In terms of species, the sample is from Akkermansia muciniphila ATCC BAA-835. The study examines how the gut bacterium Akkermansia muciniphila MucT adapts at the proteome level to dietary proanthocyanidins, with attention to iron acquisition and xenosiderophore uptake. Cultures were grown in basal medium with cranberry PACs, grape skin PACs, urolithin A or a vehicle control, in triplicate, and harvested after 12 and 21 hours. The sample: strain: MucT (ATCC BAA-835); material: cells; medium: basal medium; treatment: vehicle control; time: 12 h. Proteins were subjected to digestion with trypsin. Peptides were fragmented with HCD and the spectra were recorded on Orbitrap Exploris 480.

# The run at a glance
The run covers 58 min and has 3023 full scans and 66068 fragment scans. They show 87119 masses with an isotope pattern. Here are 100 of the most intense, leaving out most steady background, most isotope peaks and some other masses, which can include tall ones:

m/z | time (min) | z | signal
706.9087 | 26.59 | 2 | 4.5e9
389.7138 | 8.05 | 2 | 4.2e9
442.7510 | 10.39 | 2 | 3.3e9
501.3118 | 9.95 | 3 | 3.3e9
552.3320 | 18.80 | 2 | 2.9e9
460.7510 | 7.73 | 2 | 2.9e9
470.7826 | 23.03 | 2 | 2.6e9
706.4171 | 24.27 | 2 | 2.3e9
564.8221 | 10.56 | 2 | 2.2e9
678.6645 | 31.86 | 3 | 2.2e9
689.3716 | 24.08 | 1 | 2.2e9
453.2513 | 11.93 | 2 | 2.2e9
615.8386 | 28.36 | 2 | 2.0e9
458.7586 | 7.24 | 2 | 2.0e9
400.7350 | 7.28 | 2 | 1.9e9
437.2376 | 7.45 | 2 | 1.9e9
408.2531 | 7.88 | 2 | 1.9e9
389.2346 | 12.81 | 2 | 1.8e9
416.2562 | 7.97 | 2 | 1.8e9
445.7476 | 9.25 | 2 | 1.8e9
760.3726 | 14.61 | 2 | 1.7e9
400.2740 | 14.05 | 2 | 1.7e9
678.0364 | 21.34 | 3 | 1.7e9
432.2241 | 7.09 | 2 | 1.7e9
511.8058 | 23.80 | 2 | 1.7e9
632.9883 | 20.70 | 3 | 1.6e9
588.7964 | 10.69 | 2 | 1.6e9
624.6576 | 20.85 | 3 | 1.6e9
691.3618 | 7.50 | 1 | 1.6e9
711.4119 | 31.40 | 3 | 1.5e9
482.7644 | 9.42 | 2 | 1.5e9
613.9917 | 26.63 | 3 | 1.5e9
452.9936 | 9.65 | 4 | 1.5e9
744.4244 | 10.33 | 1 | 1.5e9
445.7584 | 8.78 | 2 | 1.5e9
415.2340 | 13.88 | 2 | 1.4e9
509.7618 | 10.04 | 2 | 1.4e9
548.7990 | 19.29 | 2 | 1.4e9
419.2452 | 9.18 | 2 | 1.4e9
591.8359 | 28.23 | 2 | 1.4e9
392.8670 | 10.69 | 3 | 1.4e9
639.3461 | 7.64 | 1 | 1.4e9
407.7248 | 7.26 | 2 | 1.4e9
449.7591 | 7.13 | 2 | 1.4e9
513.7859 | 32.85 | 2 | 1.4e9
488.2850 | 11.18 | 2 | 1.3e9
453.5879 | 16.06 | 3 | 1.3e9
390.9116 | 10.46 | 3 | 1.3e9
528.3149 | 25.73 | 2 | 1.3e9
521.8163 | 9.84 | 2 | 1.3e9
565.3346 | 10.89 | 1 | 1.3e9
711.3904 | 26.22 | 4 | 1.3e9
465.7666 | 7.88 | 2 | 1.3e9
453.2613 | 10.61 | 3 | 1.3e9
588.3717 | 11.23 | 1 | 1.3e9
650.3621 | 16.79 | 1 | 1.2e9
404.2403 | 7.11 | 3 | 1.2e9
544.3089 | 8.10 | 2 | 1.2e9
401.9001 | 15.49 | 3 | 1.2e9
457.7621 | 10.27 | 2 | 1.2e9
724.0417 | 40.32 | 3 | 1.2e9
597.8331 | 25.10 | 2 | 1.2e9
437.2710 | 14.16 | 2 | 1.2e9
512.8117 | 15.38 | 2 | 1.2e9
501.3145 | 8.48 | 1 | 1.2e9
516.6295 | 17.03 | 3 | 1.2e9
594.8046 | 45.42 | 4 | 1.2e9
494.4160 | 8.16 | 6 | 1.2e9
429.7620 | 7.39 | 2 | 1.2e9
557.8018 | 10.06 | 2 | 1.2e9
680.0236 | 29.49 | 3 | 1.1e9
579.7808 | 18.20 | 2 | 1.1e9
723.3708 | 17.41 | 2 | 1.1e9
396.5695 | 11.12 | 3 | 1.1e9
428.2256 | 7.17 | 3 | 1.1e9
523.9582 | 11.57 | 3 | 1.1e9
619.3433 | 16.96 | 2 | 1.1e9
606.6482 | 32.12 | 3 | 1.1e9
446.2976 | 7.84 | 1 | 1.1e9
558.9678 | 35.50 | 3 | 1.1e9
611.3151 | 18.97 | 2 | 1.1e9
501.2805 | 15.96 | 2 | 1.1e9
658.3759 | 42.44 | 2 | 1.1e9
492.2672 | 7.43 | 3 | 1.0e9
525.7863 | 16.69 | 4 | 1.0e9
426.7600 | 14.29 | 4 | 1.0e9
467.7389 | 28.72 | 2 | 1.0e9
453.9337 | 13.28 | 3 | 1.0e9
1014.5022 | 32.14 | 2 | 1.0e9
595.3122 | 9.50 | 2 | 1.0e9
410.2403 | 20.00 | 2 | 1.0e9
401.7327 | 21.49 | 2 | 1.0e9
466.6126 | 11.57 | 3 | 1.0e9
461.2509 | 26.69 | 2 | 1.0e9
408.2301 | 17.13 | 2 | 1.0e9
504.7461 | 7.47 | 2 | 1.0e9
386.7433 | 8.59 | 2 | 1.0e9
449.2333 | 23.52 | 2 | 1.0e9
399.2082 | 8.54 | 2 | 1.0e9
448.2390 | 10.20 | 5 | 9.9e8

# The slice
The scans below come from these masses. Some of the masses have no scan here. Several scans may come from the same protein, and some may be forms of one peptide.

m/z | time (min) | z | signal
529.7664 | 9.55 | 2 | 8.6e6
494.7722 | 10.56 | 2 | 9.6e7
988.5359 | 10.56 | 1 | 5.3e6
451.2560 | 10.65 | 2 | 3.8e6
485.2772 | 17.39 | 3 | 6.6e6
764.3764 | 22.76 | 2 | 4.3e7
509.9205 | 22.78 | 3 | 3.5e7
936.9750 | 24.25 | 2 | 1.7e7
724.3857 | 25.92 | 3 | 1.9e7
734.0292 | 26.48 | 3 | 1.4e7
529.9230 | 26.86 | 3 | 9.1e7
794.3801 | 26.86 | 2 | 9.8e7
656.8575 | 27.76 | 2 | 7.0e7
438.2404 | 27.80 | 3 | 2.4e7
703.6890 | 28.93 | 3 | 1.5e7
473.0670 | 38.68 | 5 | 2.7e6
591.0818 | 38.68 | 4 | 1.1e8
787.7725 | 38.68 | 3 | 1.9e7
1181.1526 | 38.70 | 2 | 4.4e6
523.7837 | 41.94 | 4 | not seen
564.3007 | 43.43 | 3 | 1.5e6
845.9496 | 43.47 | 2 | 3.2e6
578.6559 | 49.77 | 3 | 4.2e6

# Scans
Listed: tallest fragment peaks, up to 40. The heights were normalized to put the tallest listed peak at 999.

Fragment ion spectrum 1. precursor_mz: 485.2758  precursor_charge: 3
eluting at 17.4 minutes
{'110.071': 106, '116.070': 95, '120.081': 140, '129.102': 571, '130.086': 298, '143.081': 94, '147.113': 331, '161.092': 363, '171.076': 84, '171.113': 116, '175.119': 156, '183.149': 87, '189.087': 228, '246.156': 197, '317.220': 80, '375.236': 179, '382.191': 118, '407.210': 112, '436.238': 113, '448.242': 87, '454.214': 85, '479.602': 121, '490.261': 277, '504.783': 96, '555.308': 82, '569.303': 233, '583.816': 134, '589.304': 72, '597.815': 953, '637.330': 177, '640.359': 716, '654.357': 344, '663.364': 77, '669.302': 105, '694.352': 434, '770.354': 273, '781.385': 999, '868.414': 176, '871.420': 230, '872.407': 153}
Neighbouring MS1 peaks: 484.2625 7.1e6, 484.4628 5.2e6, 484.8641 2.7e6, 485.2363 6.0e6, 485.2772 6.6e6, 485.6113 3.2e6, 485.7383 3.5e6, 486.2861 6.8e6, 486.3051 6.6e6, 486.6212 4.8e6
What each peak is:
147.113 y1
317.220 y3
448.242 b7++
504.783 b8++
569.303 b9++
597.815 b10++
654.357 b11++
129.102 y1-H2O
130.086 y1-NH3
583.816 y10-H2O++
640.359 y11-H2O++
175.119 b3-H2O++
589.304 b10-NH3++
479.602 prec-NH3+++
Peptide matches:
1. RLPNREELEGIK (confidence 0.90)
Protein: Citrate synthase (Amuc_1572, B2ULK6)
Probable co-eluting peptide: TSSGFDSIR, 2+, precursor 485.24. Ions: b2 189.087, y3 375.236, y4 490.261, y5 637.330, y6 694.352, y7 781.385, y8 868.414

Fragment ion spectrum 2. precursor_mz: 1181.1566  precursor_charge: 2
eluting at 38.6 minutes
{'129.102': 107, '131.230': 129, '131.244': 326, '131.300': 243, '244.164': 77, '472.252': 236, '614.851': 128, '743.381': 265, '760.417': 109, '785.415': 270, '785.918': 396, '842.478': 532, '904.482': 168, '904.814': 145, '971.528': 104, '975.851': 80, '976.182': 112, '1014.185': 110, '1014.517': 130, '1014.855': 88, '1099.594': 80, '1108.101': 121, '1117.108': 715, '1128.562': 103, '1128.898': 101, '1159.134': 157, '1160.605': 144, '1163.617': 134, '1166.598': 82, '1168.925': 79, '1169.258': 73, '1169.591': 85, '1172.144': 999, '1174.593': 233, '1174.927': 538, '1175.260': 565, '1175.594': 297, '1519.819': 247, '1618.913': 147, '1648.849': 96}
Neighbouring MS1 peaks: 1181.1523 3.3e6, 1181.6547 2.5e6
What each peak is:
842.478 y7
1618.913 y14
472.252 b4
743.381 b6
1519.819 b13
760.417 b13++
971.528 b16++
1108.101 b19++
129.102 y1-H2O
1160.605 b10-H2O
1099.594 b19-NH3++
1172.144 prec-H2O++
Peptide matches:
1. LRSDRDLPQPILDFFKTATK (confidence 0.90)
Protein: Citrate synthase (Amuc_1572, B2ULK6)

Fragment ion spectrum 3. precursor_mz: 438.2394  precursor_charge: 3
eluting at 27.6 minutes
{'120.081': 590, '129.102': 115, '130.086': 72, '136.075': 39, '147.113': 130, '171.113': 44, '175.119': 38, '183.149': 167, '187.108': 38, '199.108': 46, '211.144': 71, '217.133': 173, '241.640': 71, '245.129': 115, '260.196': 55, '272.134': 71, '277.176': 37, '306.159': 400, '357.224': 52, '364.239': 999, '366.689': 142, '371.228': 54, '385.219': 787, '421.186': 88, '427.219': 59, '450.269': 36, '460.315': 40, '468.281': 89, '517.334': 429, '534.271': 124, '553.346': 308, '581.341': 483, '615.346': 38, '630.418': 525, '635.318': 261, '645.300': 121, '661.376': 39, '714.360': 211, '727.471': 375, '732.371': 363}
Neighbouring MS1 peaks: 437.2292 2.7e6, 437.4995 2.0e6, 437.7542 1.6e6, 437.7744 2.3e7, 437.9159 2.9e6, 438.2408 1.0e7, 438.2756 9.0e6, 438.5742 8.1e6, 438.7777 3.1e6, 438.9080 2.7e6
What each peak is:
175.119 y1
306.159 y2
421.186 y3
534.271 y4
635.318 y5
732.371 y6
366.689 y6++
272.134 b2
385.219 b3
241.640 b4++
581.341 b5
714.360 y6-H2O
357.224 a3
553.346 a5
427.219 int(PTID)
Peptide matches:
1. DRIPVPTIDMR (confidence 0.99)
Protein: Citrate synthase (Amuc_1572, B2ULK6)
Probable co-eluting peptide: FPIGTVIK, 2+, precursor 437.77. Ions: y1 147.113, b2 245.129, y2 260.196, y4 460.315, y5 517.334, b6 615.346, y6 630.418, y7 727.471

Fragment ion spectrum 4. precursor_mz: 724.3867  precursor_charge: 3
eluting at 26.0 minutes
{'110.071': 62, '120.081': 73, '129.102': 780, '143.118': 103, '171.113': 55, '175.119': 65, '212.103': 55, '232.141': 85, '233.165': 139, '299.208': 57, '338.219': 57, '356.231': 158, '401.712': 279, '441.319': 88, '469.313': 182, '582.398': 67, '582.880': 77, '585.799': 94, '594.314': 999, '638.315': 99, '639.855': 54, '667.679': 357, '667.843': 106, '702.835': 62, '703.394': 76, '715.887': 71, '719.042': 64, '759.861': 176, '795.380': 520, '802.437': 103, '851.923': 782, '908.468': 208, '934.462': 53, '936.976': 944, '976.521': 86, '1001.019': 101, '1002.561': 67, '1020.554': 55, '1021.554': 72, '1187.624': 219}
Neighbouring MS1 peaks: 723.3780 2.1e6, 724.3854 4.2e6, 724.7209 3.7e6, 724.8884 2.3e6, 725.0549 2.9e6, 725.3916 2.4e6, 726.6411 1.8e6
What each peak is:
175.119 y1
232.141 y2
401.712 y7++
638.315 y12++
702.835 y13++
759.861 y14++
795.380 y15++
851.923 y16++
908.468 y17++
936.976 y18++
1001.019 y19++
667.679 y19+++
171.113 b2
299.208 b3
356.231 b4
469.313 b5
582.398 b6
585.799 y11-H2O++
338.219 b4-H2O
143.118 a2
441.319 a5
Peptide matches:
1. GLKGIIANESALSDVRGEEGR (confidence 0.99)
Protein: Citrate synthase (Amuc_1572, B2ULK6)

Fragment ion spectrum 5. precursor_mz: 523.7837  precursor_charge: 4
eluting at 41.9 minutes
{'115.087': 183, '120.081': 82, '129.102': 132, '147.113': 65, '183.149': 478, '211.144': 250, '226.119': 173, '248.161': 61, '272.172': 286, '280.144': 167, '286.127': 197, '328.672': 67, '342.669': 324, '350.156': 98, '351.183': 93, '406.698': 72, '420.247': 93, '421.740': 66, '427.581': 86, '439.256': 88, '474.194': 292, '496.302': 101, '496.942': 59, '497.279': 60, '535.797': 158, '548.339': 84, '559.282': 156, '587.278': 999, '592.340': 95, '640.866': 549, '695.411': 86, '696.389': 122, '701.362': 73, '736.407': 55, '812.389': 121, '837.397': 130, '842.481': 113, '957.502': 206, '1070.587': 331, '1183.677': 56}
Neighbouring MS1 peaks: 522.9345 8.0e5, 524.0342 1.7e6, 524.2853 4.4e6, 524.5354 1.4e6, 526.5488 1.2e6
What each peak is:
147.113 y1
248.161 y2
420.247 y4
548.339 y5
695.411 y6
842.481 y7
421.740 y7++
957.502 y8
1070.587 y9
535.797 y9++
1183.677 y10
592.340 y10++
640.866 y11++
427.581 y11+++
474.194 b4
587.278 b5
342.669 b6++
812.389 b7
406.698 b7++
129.102 y1-H2O
559.282 a5
183.149 int(LP-CO)
211.144 int(LP)
226.119 int(PQ)
439.256 int(PILD)
120.081 immonium F
Peptide matches:
1. SDRDLPQPILDFFKTATK (confidence 0.99)
Protein: Citrate synthase (Amuc_1572, B2ULK6)

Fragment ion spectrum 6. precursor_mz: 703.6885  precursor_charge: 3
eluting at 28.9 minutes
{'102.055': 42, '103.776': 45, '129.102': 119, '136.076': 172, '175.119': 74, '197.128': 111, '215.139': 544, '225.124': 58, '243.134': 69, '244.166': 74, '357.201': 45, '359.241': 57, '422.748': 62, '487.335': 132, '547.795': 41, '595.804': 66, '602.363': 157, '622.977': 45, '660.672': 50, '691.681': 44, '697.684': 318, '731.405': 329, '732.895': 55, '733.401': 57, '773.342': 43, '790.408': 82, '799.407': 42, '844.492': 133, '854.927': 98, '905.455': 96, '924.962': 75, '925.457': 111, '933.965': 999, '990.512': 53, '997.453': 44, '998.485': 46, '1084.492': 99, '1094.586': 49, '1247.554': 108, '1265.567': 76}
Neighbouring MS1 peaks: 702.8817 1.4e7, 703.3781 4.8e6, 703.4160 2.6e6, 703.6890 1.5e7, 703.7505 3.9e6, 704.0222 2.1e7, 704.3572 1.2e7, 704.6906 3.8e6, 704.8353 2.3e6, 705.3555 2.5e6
What each peak is:
175.119 y1
359.241 y3
487.335 y4
602.363 y5
731.405 y6
844.492 y7
422.748 y7++
1094.586 y9
547.795 y9++
732.895 y12++
790.408 y13++
854.927 y14++
905.455 y15++
933.965 y16++
622.977 y16+++
990.512 y17++
660.672 y17+++
243.134 b2
1265.567 b11
357.201 y6-H2O++
924.962 y16-H2O++
925.457 y16-NH3++
225.124 b2-H2O
997.453 b9-H2O
1084.492 b10-H2O
1247.554 b11-H2O
102.055 a1
215.139 a2
697.684 prec-H2O+++
136.076 immonium Y
733.401 y12++ 13C
Peptide matches:
1. EIGTEDRVDSYIEDKLAR (confidence 0.99)
Protein: Citrate synthase (Amuc_1572, B2ULK6)

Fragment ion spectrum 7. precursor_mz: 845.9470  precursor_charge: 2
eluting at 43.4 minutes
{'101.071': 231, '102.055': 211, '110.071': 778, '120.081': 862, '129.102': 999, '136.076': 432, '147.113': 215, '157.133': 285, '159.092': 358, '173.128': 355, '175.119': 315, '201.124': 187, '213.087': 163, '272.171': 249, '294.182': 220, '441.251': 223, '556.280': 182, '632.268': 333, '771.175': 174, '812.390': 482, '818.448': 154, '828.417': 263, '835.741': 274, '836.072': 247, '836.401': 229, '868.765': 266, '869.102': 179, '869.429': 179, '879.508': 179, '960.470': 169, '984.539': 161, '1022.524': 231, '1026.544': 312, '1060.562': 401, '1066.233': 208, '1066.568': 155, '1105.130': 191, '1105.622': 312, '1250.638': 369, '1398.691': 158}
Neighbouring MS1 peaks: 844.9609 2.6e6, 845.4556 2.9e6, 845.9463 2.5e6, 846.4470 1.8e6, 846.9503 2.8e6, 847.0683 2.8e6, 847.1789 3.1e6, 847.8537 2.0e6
Compared with scan 5, this peptide measures about 401.23 Da lighter. Shared peaks include scan 5's b7 and y1. Moved by the same mass: scan 5's y6 to 294.182 (y2 here), y7 to 441.251 (y3 here), y8 to 556.280 (y4 here).
What each peak is:
147.113 y1
294.182 y2
441.251 y3
556.280 y4
879.508 y7
812.390 b7
1022.524 b9
1250.638 b11
129.102 y1-H2O
101.071 immonium Q
120.081 immonium F
Peptide matches:
1. SDRDLPQPILDFFK (confidence 0.90)
Protein: Citrate synthase (Amuc_1572, B2ULK6)

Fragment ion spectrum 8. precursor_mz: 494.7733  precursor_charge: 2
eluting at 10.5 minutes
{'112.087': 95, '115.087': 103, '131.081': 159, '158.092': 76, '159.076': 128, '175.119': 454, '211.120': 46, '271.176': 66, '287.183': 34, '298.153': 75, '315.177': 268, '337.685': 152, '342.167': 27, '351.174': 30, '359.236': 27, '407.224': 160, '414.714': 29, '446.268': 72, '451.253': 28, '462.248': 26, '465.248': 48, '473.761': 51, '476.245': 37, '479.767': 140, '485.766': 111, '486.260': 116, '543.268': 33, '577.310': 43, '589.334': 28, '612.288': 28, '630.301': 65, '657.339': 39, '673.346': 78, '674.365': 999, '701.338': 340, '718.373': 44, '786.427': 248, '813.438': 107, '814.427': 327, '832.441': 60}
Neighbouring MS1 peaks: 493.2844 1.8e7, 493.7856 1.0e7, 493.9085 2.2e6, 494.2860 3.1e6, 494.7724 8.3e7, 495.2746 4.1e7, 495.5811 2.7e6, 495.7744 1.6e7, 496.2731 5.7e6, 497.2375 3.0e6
What each peak is:
175.119 y1
359.236 y3
446.268 y4
577.310 y5
674.365 y6
337.685 y6++
451.253 y8++
159.076 b2
315.177 b3
543.268 b5
630.301 b6
701.338 b7
351.174 b7++
814.427 b8
158.092 y1-NH3
271.176 y2-NH3
657.339 y6-NH3
813.438 y7-NH3
407.224 y7-NH3++
298.153 b3-NH3
612.288 b6-H2O
342.167 b7-H2O++
131.081 a2
287.183 a3
673.346 a7
786.427 a8
485.766 prec-H2O++
486.260 prec-NH3++
112.087 immonium R-NH3
Peptide matches:
1. SARPMSALR (confidence 0.99)
Protein: Citrate synthase (Amuc_1572, B2ULK6)

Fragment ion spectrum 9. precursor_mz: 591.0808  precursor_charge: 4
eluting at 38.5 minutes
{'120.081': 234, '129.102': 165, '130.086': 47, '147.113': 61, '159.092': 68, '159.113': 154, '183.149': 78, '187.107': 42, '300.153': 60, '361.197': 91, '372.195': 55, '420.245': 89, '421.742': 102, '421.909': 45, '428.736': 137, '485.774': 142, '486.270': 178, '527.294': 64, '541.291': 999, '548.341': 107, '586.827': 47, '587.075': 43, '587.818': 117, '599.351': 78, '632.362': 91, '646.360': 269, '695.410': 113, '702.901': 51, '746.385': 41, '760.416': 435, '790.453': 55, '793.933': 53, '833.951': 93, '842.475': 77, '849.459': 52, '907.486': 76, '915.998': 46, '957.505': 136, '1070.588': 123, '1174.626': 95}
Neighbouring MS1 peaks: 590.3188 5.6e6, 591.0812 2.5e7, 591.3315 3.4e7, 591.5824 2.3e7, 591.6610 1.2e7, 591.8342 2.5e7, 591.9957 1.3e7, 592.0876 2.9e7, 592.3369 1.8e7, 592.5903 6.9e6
Relative to scan 5, the neutral mass is about 269.19 Da heavier. Recurring here: that scan's y1, y4, y5, y6, y7, y7++, y8 and y9. Shifted by that mass, divided by the ion's charge: that scan's b7++ to 541.291 (b9++ here).
What each peak is:
147.113 y1
420.245 y4
548.341 y5
695.410 y6
842.475 y7
421.742 y7++
957.505 y8
1070.588 y9
372.195 b6++
428.736 b7++
541.291 b9++
361.197 b9+++
646.360 b11++
702.901 b12++
760.416 b13++
833.951 b14++
907.486 b15++
129.102 y1-H2O
130.086 y1-NH3
586.827 prec-NH3++++
120.081 immonium F
587.075 prec-NH3++++ 13C
Peptide matches:
1. LRSDRDLPQPILDFFKTATK (confidence 0.99)
Protein: Citrate synthase (Amuc_1572, B2ULK6)

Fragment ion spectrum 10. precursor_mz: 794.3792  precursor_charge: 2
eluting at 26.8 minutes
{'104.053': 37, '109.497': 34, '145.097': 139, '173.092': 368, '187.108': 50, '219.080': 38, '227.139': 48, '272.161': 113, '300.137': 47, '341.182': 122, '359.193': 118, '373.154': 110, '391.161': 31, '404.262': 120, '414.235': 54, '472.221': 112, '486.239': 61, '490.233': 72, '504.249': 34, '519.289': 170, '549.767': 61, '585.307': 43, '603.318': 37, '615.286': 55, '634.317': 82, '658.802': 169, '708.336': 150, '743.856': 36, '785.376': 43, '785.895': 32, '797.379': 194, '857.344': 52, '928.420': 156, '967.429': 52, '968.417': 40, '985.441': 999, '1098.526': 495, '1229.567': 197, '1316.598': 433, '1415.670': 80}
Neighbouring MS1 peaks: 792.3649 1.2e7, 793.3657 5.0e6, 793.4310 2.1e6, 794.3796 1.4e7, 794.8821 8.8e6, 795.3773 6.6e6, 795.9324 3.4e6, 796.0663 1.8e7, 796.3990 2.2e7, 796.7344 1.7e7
What each peak is:
404.262 y3
519.289 y4
634.317 y5
797.379 y6
928.420 y7
985.441 y8
1098.526 y9
549.767 y9++
1229.567 y10
615.286 y10++
1316.598 y11
658.802 y11++
1415.670 y12
708.336 y12++
743.856 y13++
173.092 b2
272.161 b3
359.193 b4
490.233 b5
603.318 b6
967.429 y8-H2O
968.417 y8-NH3
341.182 b4-H2O
472.221 b5-H2O
585.307 b6-H2O
145.097 a2
785.376 prec-H2O++
187.108 int(VS)
219.080 int(SM)
104.053 immonium M
Peptide matches:
1. TAVSMLGMYDDRTK (confidence 0.99)
Protein: Citrate synthase (Amuc_1572, B2ULK6)

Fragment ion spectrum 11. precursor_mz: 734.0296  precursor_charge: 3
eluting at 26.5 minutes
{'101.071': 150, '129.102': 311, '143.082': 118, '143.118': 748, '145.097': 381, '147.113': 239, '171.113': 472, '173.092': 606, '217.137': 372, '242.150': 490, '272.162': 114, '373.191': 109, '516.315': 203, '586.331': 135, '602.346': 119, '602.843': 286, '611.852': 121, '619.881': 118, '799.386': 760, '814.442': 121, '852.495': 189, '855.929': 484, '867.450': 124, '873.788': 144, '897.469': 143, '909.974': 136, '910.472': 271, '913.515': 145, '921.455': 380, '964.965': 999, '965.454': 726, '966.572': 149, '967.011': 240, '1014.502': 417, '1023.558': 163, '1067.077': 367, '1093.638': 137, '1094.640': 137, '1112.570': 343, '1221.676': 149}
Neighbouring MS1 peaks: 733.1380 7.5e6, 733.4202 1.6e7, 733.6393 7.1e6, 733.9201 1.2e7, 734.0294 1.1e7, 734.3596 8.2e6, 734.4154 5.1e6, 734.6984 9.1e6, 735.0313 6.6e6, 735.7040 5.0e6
Against scan 10, the neutral mass is about 612.32 Da heavier. Recurring here: scan 10's b2 and b3. Shifted by that mass, divided by the ion's charge: scan 10's y9++ to 855.929 (y15++ here), y10++ to 921.455 (y16++ here), y11++ to 964.965 (y17++ here), y12++ to 1014.502 (y18++ here).
What each peak is:
147.113 y1
516.315 y5
799.386 y14++
855.929 y15++
921.455 y16++
964.965 y17++
1014.502 y18++
173.092 b2
272.162 b3
129.102 y1-H2O
145.097 a2
101.071 immonium Q
Peptide matches:
1. TAVSMLGMYDDRTKDAGQLK (confidence 0.90)
Protein: Citrate synthase (Amuc_1572, B2ULK6)

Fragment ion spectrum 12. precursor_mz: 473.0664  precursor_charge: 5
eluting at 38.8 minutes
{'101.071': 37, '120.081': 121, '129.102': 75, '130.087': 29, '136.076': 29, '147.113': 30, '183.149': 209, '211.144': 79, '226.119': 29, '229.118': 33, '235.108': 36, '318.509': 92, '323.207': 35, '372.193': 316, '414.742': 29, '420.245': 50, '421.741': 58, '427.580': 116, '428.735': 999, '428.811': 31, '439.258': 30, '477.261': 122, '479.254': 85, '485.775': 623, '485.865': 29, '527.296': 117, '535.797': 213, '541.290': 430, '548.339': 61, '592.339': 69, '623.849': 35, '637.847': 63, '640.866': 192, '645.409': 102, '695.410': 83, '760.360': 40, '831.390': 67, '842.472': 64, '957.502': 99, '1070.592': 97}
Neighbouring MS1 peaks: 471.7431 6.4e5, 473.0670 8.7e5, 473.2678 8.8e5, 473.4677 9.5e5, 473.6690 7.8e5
The same neutral mass as scan 9, at another charge and at about the same time. Shared peaks include scan 9's y1, y4, y5, y6, y7, y7++, y8 and y9.
What each peak is:
147.113 y1
420.245 y4
548.339 y5
695.410 y6
842.472 y7
421.741 y7++
957.502 y8
479.254 y8++
1070.592 y9
535.797 y9++
592.339 y10++
640.866 y11++
427.580 y11+++
372.193 b6++
428.735 b7++
477.261 b8++
318.509 b8+++
541.290 b9++
129.102 y1-H2O
130.087 y1-NH3
637.847 b11-NH3++
183.149 int(LP-CO)
211.144 int(LP)
226.119 int(PQ)
229.118 int(DL)
439.258 int(PILD)
101.071 immonium Q
120.081 immonium F
Peptide matches:
1. LRSDRDLPQPILDFFKTATK (confidence 0.99)
Protein: Citrate synthase (Amuc_1572, B2ULK6)

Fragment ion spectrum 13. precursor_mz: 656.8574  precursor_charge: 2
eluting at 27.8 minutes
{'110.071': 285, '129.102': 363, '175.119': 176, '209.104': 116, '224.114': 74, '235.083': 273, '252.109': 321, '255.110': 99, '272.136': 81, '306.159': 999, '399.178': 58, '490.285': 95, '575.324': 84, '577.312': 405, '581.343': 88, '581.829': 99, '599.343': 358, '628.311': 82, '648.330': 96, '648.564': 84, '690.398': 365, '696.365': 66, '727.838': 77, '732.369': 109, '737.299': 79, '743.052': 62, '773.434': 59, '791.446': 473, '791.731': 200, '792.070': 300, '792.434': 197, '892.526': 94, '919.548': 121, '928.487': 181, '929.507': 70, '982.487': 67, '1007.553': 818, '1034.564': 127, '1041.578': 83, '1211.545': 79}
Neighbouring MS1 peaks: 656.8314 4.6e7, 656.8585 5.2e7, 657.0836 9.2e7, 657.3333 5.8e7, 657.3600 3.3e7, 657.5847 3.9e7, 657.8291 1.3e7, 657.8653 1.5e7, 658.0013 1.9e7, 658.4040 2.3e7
Same neutral mass as scan 3, at another charge and at about the same time. Shared peaks include that scan's b2, b5, y1, y2 and y6.
What each peak is:
175.119 y1
306.159 y2
732.369 y6
928.487 y8
1041.578 y9
599.343 y10++
272.136 b2
581.343 b5
892.526 b8
1007.553 b9
255.110 b2-NH3
Peptide matches:
1. DRIPVPTIDMR (confidence 0.99)
Protein: Citrate synthase (Amuc_1572, B2ULK6)
Probable co-eluting peptide: NHFYRFPGVDNDKDKTLSAMLR, 4+, precursor 656.83. Ions: b2 252.109, b3 399.178, y4 490.285, y5 577.312, y6 690.398, y7 791.446, y9 1034.564

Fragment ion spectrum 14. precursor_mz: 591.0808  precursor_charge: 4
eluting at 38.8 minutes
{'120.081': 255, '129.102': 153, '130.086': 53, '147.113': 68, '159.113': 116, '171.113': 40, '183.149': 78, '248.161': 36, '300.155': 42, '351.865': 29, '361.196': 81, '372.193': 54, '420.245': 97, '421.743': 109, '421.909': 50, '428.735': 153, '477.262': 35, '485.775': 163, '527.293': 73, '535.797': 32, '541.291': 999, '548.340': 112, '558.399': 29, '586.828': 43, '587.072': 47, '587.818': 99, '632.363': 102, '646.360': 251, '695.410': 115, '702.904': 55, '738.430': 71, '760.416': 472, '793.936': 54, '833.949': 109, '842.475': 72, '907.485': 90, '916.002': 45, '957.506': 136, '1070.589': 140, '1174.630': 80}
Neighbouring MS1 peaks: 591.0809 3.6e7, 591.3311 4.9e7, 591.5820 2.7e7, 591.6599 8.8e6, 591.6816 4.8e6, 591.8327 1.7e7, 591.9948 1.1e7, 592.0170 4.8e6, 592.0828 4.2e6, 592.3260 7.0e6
The same precursor as scan 9 and at about the same time. The peaks in common include that scan's y1, y4, y5, y6, y7, y7++, y8 and y9.
What each peak is:
147.113 y1
248.161 y2
420.245 y4
548.340 y5
695.410 y6
842.475 y7
421.743 y7++
957.506 y8
1070.589 y9
535.797 y9++
372.193 b6++
428.735 b7++
477.262 b8++
541.291 b9++
361.196 b9+++
646.360 b11++
702.904 b12++
760.416 b13++
833.949 b14++
907.485 b15++
129.102 y1-H2O
130.086 y1-NH3
586.828 prec-NH3++++
120.081 immonium F
Peptide matches:
1. LRSDRDLPQPILDFFKTATK (confidence 0.99)
Protein: Citrate synthase (Amuc_1572, B2ULK6)

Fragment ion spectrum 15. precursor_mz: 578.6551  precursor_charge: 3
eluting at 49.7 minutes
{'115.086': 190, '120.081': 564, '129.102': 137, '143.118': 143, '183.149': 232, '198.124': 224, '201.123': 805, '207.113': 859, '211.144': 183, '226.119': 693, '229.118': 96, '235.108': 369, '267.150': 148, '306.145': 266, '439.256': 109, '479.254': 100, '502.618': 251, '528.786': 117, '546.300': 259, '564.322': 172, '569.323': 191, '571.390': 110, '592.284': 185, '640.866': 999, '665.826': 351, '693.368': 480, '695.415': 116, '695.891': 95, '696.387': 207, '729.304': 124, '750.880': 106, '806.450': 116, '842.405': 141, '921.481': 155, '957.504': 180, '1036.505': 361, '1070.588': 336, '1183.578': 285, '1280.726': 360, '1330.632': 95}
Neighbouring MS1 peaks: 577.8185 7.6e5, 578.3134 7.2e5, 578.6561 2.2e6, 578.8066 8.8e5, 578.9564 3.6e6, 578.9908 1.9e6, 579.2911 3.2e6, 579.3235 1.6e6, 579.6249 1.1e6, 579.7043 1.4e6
Relative to scan 5, the neutral mass is about 358.16 Da lighter. Recurring here: that scan's y6, y8, y9 and y11++. Moved by the same mass: that scan's b5 to 229.118 (b2 here).
What each peak is:
695.415 y6
957.504 y8
479.254 y8++
1070.588 y9
1280.726 y11
640.866 y11++
502.618 y13+++
229.118 b2
129.102 y1-H2O
695.891 y12-H2O++
696.387 y12-NH3++
201.123 a2
439.256 int(PILD)
120.081 immonium F
Peptide matches:
1. DLPQPILDFFKTATK (confidence 0.90)
Protein: Citrate synthase (Amuc_1572, B2ULK6)
Probable co-eluting peptide: SFAVFFDDIFGEGKR, 3+, precursor 578.96. Ions: b2 235.108, b3 306.145, y5 546.300, y6 693.368, y7 806.450, y8 921.481, y9 1036.505, y10 1183.578

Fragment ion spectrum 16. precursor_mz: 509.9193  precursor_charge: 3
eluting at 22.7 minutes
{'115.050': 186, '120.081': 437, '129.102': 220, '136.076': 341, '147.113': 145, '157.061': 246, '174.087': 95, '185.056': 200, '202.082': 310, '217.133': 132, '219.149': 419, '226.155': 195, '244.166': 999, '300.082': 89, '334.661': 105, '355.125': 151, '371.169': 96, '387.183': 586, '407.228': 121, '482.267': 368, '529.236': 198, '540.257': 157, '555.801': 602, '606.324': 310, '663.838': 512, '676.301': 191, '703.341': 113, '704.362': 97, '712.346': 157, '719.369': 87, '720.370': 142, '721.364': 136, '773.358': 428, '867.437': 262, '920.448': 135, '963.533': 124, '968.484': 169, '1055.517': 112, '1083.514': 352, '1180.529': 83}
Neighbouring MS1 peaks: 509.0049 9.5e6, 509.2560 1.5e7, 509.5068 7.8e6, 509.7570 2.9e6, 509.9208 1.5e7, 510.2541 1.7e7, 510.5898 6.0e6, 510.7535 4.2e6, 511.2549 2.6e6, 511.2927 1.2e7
What each peak is:
147.113 y1
244.166 y2
407.228 y3
963.533 y8
482.267 y8++
555.801 y9++
606.324 y10++
663.838 y11++
202.082 b2
129.102 y1-H2O
226.155 y2-H2O
712.346 y12-NH3++
185.056 b2-NH3
300.082 b3-NH3
174.087 a2
120.081 immonium F
136.076 immonium Y
Peptide matches:
1. SNDTFSERLAYPK (confidence 0.99)
Protein: Citrate synthase (Amuc_1572, B2ULK6)
Probable co-eluting peptide: FVPFSAHQS, 2+, precursor 510.25. Ions: y3 371.169, y5 529.236, y6 676.301, y7 773.358

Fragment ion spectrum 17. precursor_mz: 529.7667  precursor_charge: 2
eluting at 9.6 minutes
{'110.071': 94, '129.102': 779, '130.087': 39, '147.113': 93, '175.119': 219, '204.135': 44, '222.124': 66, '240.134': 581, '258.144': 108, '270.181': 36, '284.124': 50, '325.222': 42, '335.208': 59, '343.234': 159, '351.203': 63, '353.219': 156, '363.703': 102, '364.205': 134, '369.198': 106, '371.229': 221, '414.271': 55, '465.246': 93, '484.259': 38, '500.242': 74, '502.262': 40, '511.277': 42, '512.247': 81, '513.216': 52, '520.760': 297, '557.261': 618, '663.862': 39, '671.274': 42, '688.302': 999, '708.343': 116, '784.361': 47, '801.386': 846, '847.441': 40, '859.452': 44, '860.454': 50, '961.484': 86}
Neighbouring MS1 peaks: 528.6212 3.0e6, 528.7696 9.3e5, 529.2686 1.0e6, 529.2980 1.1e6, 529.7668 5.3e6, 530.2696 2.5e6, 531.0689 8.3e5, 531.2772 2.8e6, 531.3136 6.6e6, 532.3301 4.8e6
What each peak is:
175.119 y1
369.198 y3
500.242 y4
557.261 y5
688.302 y6
801.386 y7
465.246 y8++
258.144 b2
371.229 b3
671.274 y6-NH3
784.361 y7-NH3
240.134 b2-H2O
353.219 b3-H2O
484.259 b4-H2O
343.234 a3
520.760 prec-H2O++
110.071 immonium H
Peptide matches:
1. EKIMGMGHR (confidence 0.99)
Protein: Citrate synthase (Amuc_1572, B2ULK6)

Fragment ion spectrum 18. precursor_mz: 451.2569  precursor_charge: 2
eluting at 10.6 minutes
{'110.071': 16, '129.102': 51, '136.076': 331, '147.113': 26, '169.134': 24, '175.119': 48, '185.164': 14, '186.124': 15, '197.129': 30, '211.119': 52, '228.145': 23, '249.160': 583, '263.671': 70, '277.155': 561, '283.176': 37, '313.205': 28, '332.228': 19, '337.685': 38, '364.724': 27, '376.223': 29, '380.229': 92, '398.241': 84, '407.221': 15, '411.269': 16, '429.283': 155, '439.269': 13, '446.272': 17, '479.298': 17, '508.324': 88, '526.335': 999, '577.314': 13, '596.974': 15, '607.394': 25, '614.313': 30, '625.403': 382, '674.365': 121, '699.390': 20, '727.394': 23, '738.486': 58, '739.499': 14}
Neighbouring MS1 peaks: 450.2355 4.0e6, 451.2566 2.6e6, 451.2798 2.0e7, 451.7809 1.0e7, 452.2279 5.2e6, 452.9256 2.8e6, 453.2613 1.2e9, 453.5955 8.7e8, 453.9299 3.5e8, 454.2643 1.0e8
Compared with scan 8, the neutral mass is about 87.03 Da lighter. The peaks in common include that scan's y1, y4, y5, y6 and y6++. Moved by the same mass: scan 8's b3 to 228.145 (b2 here), b7 to 614.313 (b6 here), b8 to 727.394 (b7 here).
What each peak is:
175.119 y1
446.272 y4
577.314 y5
674.365 y6
337.685 y6++
228.145 b2
614.313 b6
727.394 b7
407.221 y7-NH3++
211.119 b2-NH3
Peptide matches:
1. ARPMSALR (confidence 0.85)
Protein: Citrate synthase (Amuc_1572, B2ULK6)

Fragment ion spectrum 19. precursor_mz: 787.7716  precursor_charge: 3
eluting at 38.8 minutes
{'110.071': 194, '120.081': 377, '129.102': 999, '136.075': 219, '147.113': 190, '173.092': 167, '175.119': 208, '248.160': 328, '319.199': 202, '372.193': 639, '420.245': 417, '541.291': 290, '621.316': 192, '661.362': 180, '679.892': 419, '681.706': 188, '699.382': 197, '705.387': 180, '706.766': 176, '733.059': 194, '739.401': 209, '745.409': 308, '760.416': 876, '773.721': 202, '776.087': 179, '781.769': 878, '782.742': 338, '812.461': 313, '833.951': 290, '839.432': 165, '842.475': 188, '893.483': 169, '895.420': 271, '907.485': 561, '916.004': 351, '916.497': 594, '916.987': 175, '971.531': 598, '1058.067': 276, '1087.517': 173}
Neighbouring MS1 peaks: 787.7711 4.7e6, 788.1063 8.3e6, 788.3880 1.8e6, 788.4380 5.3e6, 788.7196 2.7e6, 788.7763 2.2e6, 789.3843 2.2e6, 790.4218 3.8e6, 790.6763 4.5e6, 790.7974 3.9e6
The same neutral mass as scan 9, in a different charge state and at about the same time. The peaks in common include scan 9's b6++, b9++, b13++, b14++, b15++, y1, y4 and y7.
What each peak is:
147.113 y1
248.160 y2
319.199 y3
420.245 y4
842.475 y7
372.193 b6++
541.291 b9++
760.416 b13++
833.951 b14++
907.485 b15++
971.531 b16++
129.102 y1-H2O
839.432 b7-NH3
781.769 prec-H2O+++
173.092 int(TA)
120.081 immonium F
Peptide matches:
1. LRSDRDLPQPILDFFKTATK (confidence 0.90)
Protein: Citrate synthase (Amuc_1572, B2ULK6)

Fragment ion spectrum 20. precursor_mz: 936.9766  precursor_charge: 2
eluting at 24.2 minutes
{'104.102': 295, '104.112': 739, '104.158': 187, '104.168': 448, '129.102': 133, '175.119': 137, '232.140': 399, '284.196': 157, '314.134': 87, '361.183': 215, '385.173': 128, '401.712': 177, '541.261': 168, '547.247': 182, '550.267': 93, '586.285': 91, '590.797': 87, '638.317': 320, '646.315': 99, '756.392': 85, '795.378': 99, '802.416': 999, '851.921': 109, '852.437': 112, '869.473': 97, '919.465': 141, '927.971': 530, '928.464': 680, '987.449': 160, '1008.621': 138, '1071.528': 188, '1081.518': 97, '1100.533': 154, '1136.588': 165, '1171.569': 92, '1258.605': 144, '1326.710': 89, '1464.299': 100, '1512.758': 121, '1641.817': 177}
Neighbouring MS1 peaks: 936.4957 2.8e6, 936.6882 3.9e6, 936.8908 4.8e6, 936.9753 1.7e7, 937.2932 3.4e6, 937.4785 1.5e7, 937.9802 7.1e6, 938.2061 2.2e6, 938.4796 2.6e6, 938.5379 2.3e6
Against scan 4, the neutral mass is about 298.20 Da lighter. Recurring here: scan 4's y1, y2, y12++, y15++ and y16++. Shifted by that mass: scan 4's b6 to 284.196 (b3 here).
What each peak is:
175.119 y1
232.140 y2
361.183 y3
547.247 y5
802.416 y7
638.317 y12++
795.378 y15++
851.921 y16++
284.196 b3
756.392 b8
869.473 b9
1071.528 b11
1326.710 b13
1512.758 b15
1641.817 b16
987.449 y9-NH3
1100.533 y10-NH3
1171.569 y11-NH3
586.285 y11-NH3++
1258.605 y12-NH3
927.971 prec-H2O++
928.464 prec-NH3++
Peptide matches:
1. GIIANESALSDVRGEEGR (confidence 0.99)
Protein: Citrate synthase (Amuc_1572, B2ULK6)

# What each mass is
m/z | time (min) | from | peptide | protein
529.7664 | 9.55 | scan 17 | EKIMGMGHR | Citrate synthase (B2ULK6)
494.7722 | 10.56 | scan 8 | SARPMSALR | Citrate synthase (B2ULK6)
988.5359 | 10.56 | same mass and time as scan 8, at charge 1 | SARPMSALR | Citrate synthase (B2ULK6)
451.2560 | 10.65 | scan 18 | ARPMSALR | Citrate synthase (B2ULK6)
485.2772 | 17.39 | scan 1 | RLPNREELEGIK | Citrate synthase (B2ULK6)
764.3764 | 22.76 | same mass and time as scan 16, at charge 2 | SNDTFSERLAYPK | Citrate synthase (B2ULK6)
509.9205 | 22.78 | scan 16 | SNDTFSERLAYPK | Citrate synthase (B2ULK6)
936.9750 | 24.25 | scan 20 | GIIANESALSDVRGEEGR | Citrate synthase (B2ULK6)
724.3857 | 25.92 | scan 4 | GLKGIIANESALSDVRGEEGR | Citrate synthase (B2ULK6)
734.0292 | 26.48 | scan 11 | TAVSMLGMYDDRTKDAGQLK | Citrate synthase (B2ULK6)
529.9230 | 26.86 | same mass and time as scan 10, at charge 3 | TAVSMLGMYDDRTK | Citrate synthase (B2ULK6)
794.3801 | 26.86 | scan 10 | TAVSMLGMYDDRTK | Citrate synthase (B2ULK6)
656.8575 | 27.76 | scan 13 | DRIPVPTIDMR | Citrate synthase (B2ULK6)
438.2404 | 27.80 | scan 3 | DRIPVPTIDMR | Citrate synthase (B2ULK6)
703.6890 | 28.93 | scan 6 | EIGTEDRVDSYIEDKLAR | Citrate synthase (B2ULK6)
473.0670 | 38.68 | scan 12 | LRSDRDLPQPILDFFKTATK | Citrate synthase (B2ULK6)
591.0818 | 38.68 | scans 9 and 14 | LRSDRDLPQPILDFFKTATK | Citrate synthase (B2ULK6)
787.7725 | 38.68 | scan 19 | LRSDRDLPQPILDFFKTATK | Citrate synthase (B2ULK6)
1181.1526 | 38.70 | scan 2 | LRSDRDLPQPILDFFKTATK | Citrate synthase (B2ULK6)
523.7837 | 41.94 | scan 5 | SDRDLPQPILDFFKTATK | Citrate synthase (B2ULK6)
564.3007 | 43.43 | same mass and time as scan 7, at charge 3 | SDRDLPQPILDFFK | Citrate synthase (B2ULK6)
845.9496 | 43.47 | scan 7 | SDRDLPQPILDFFK | Citrate synthase (B2ULK6)
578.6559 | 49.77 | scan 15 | DLPQPILDFFKTATK | Citrate synthase (B2ULK6)

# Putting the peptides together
- Scans 1, 2, 3, 4, 5, 6, 7, 8, 9, 10, 11, 12, 13, 14, 15, 16, 17, 18, 19 and 20: 15 peptides of Citrate synthase (Amuc_1572, B2ULK6). These scans cover residues 2-35, 63-74, 77-125, 239-256, 258-266 and 370-380 of its 380 residues.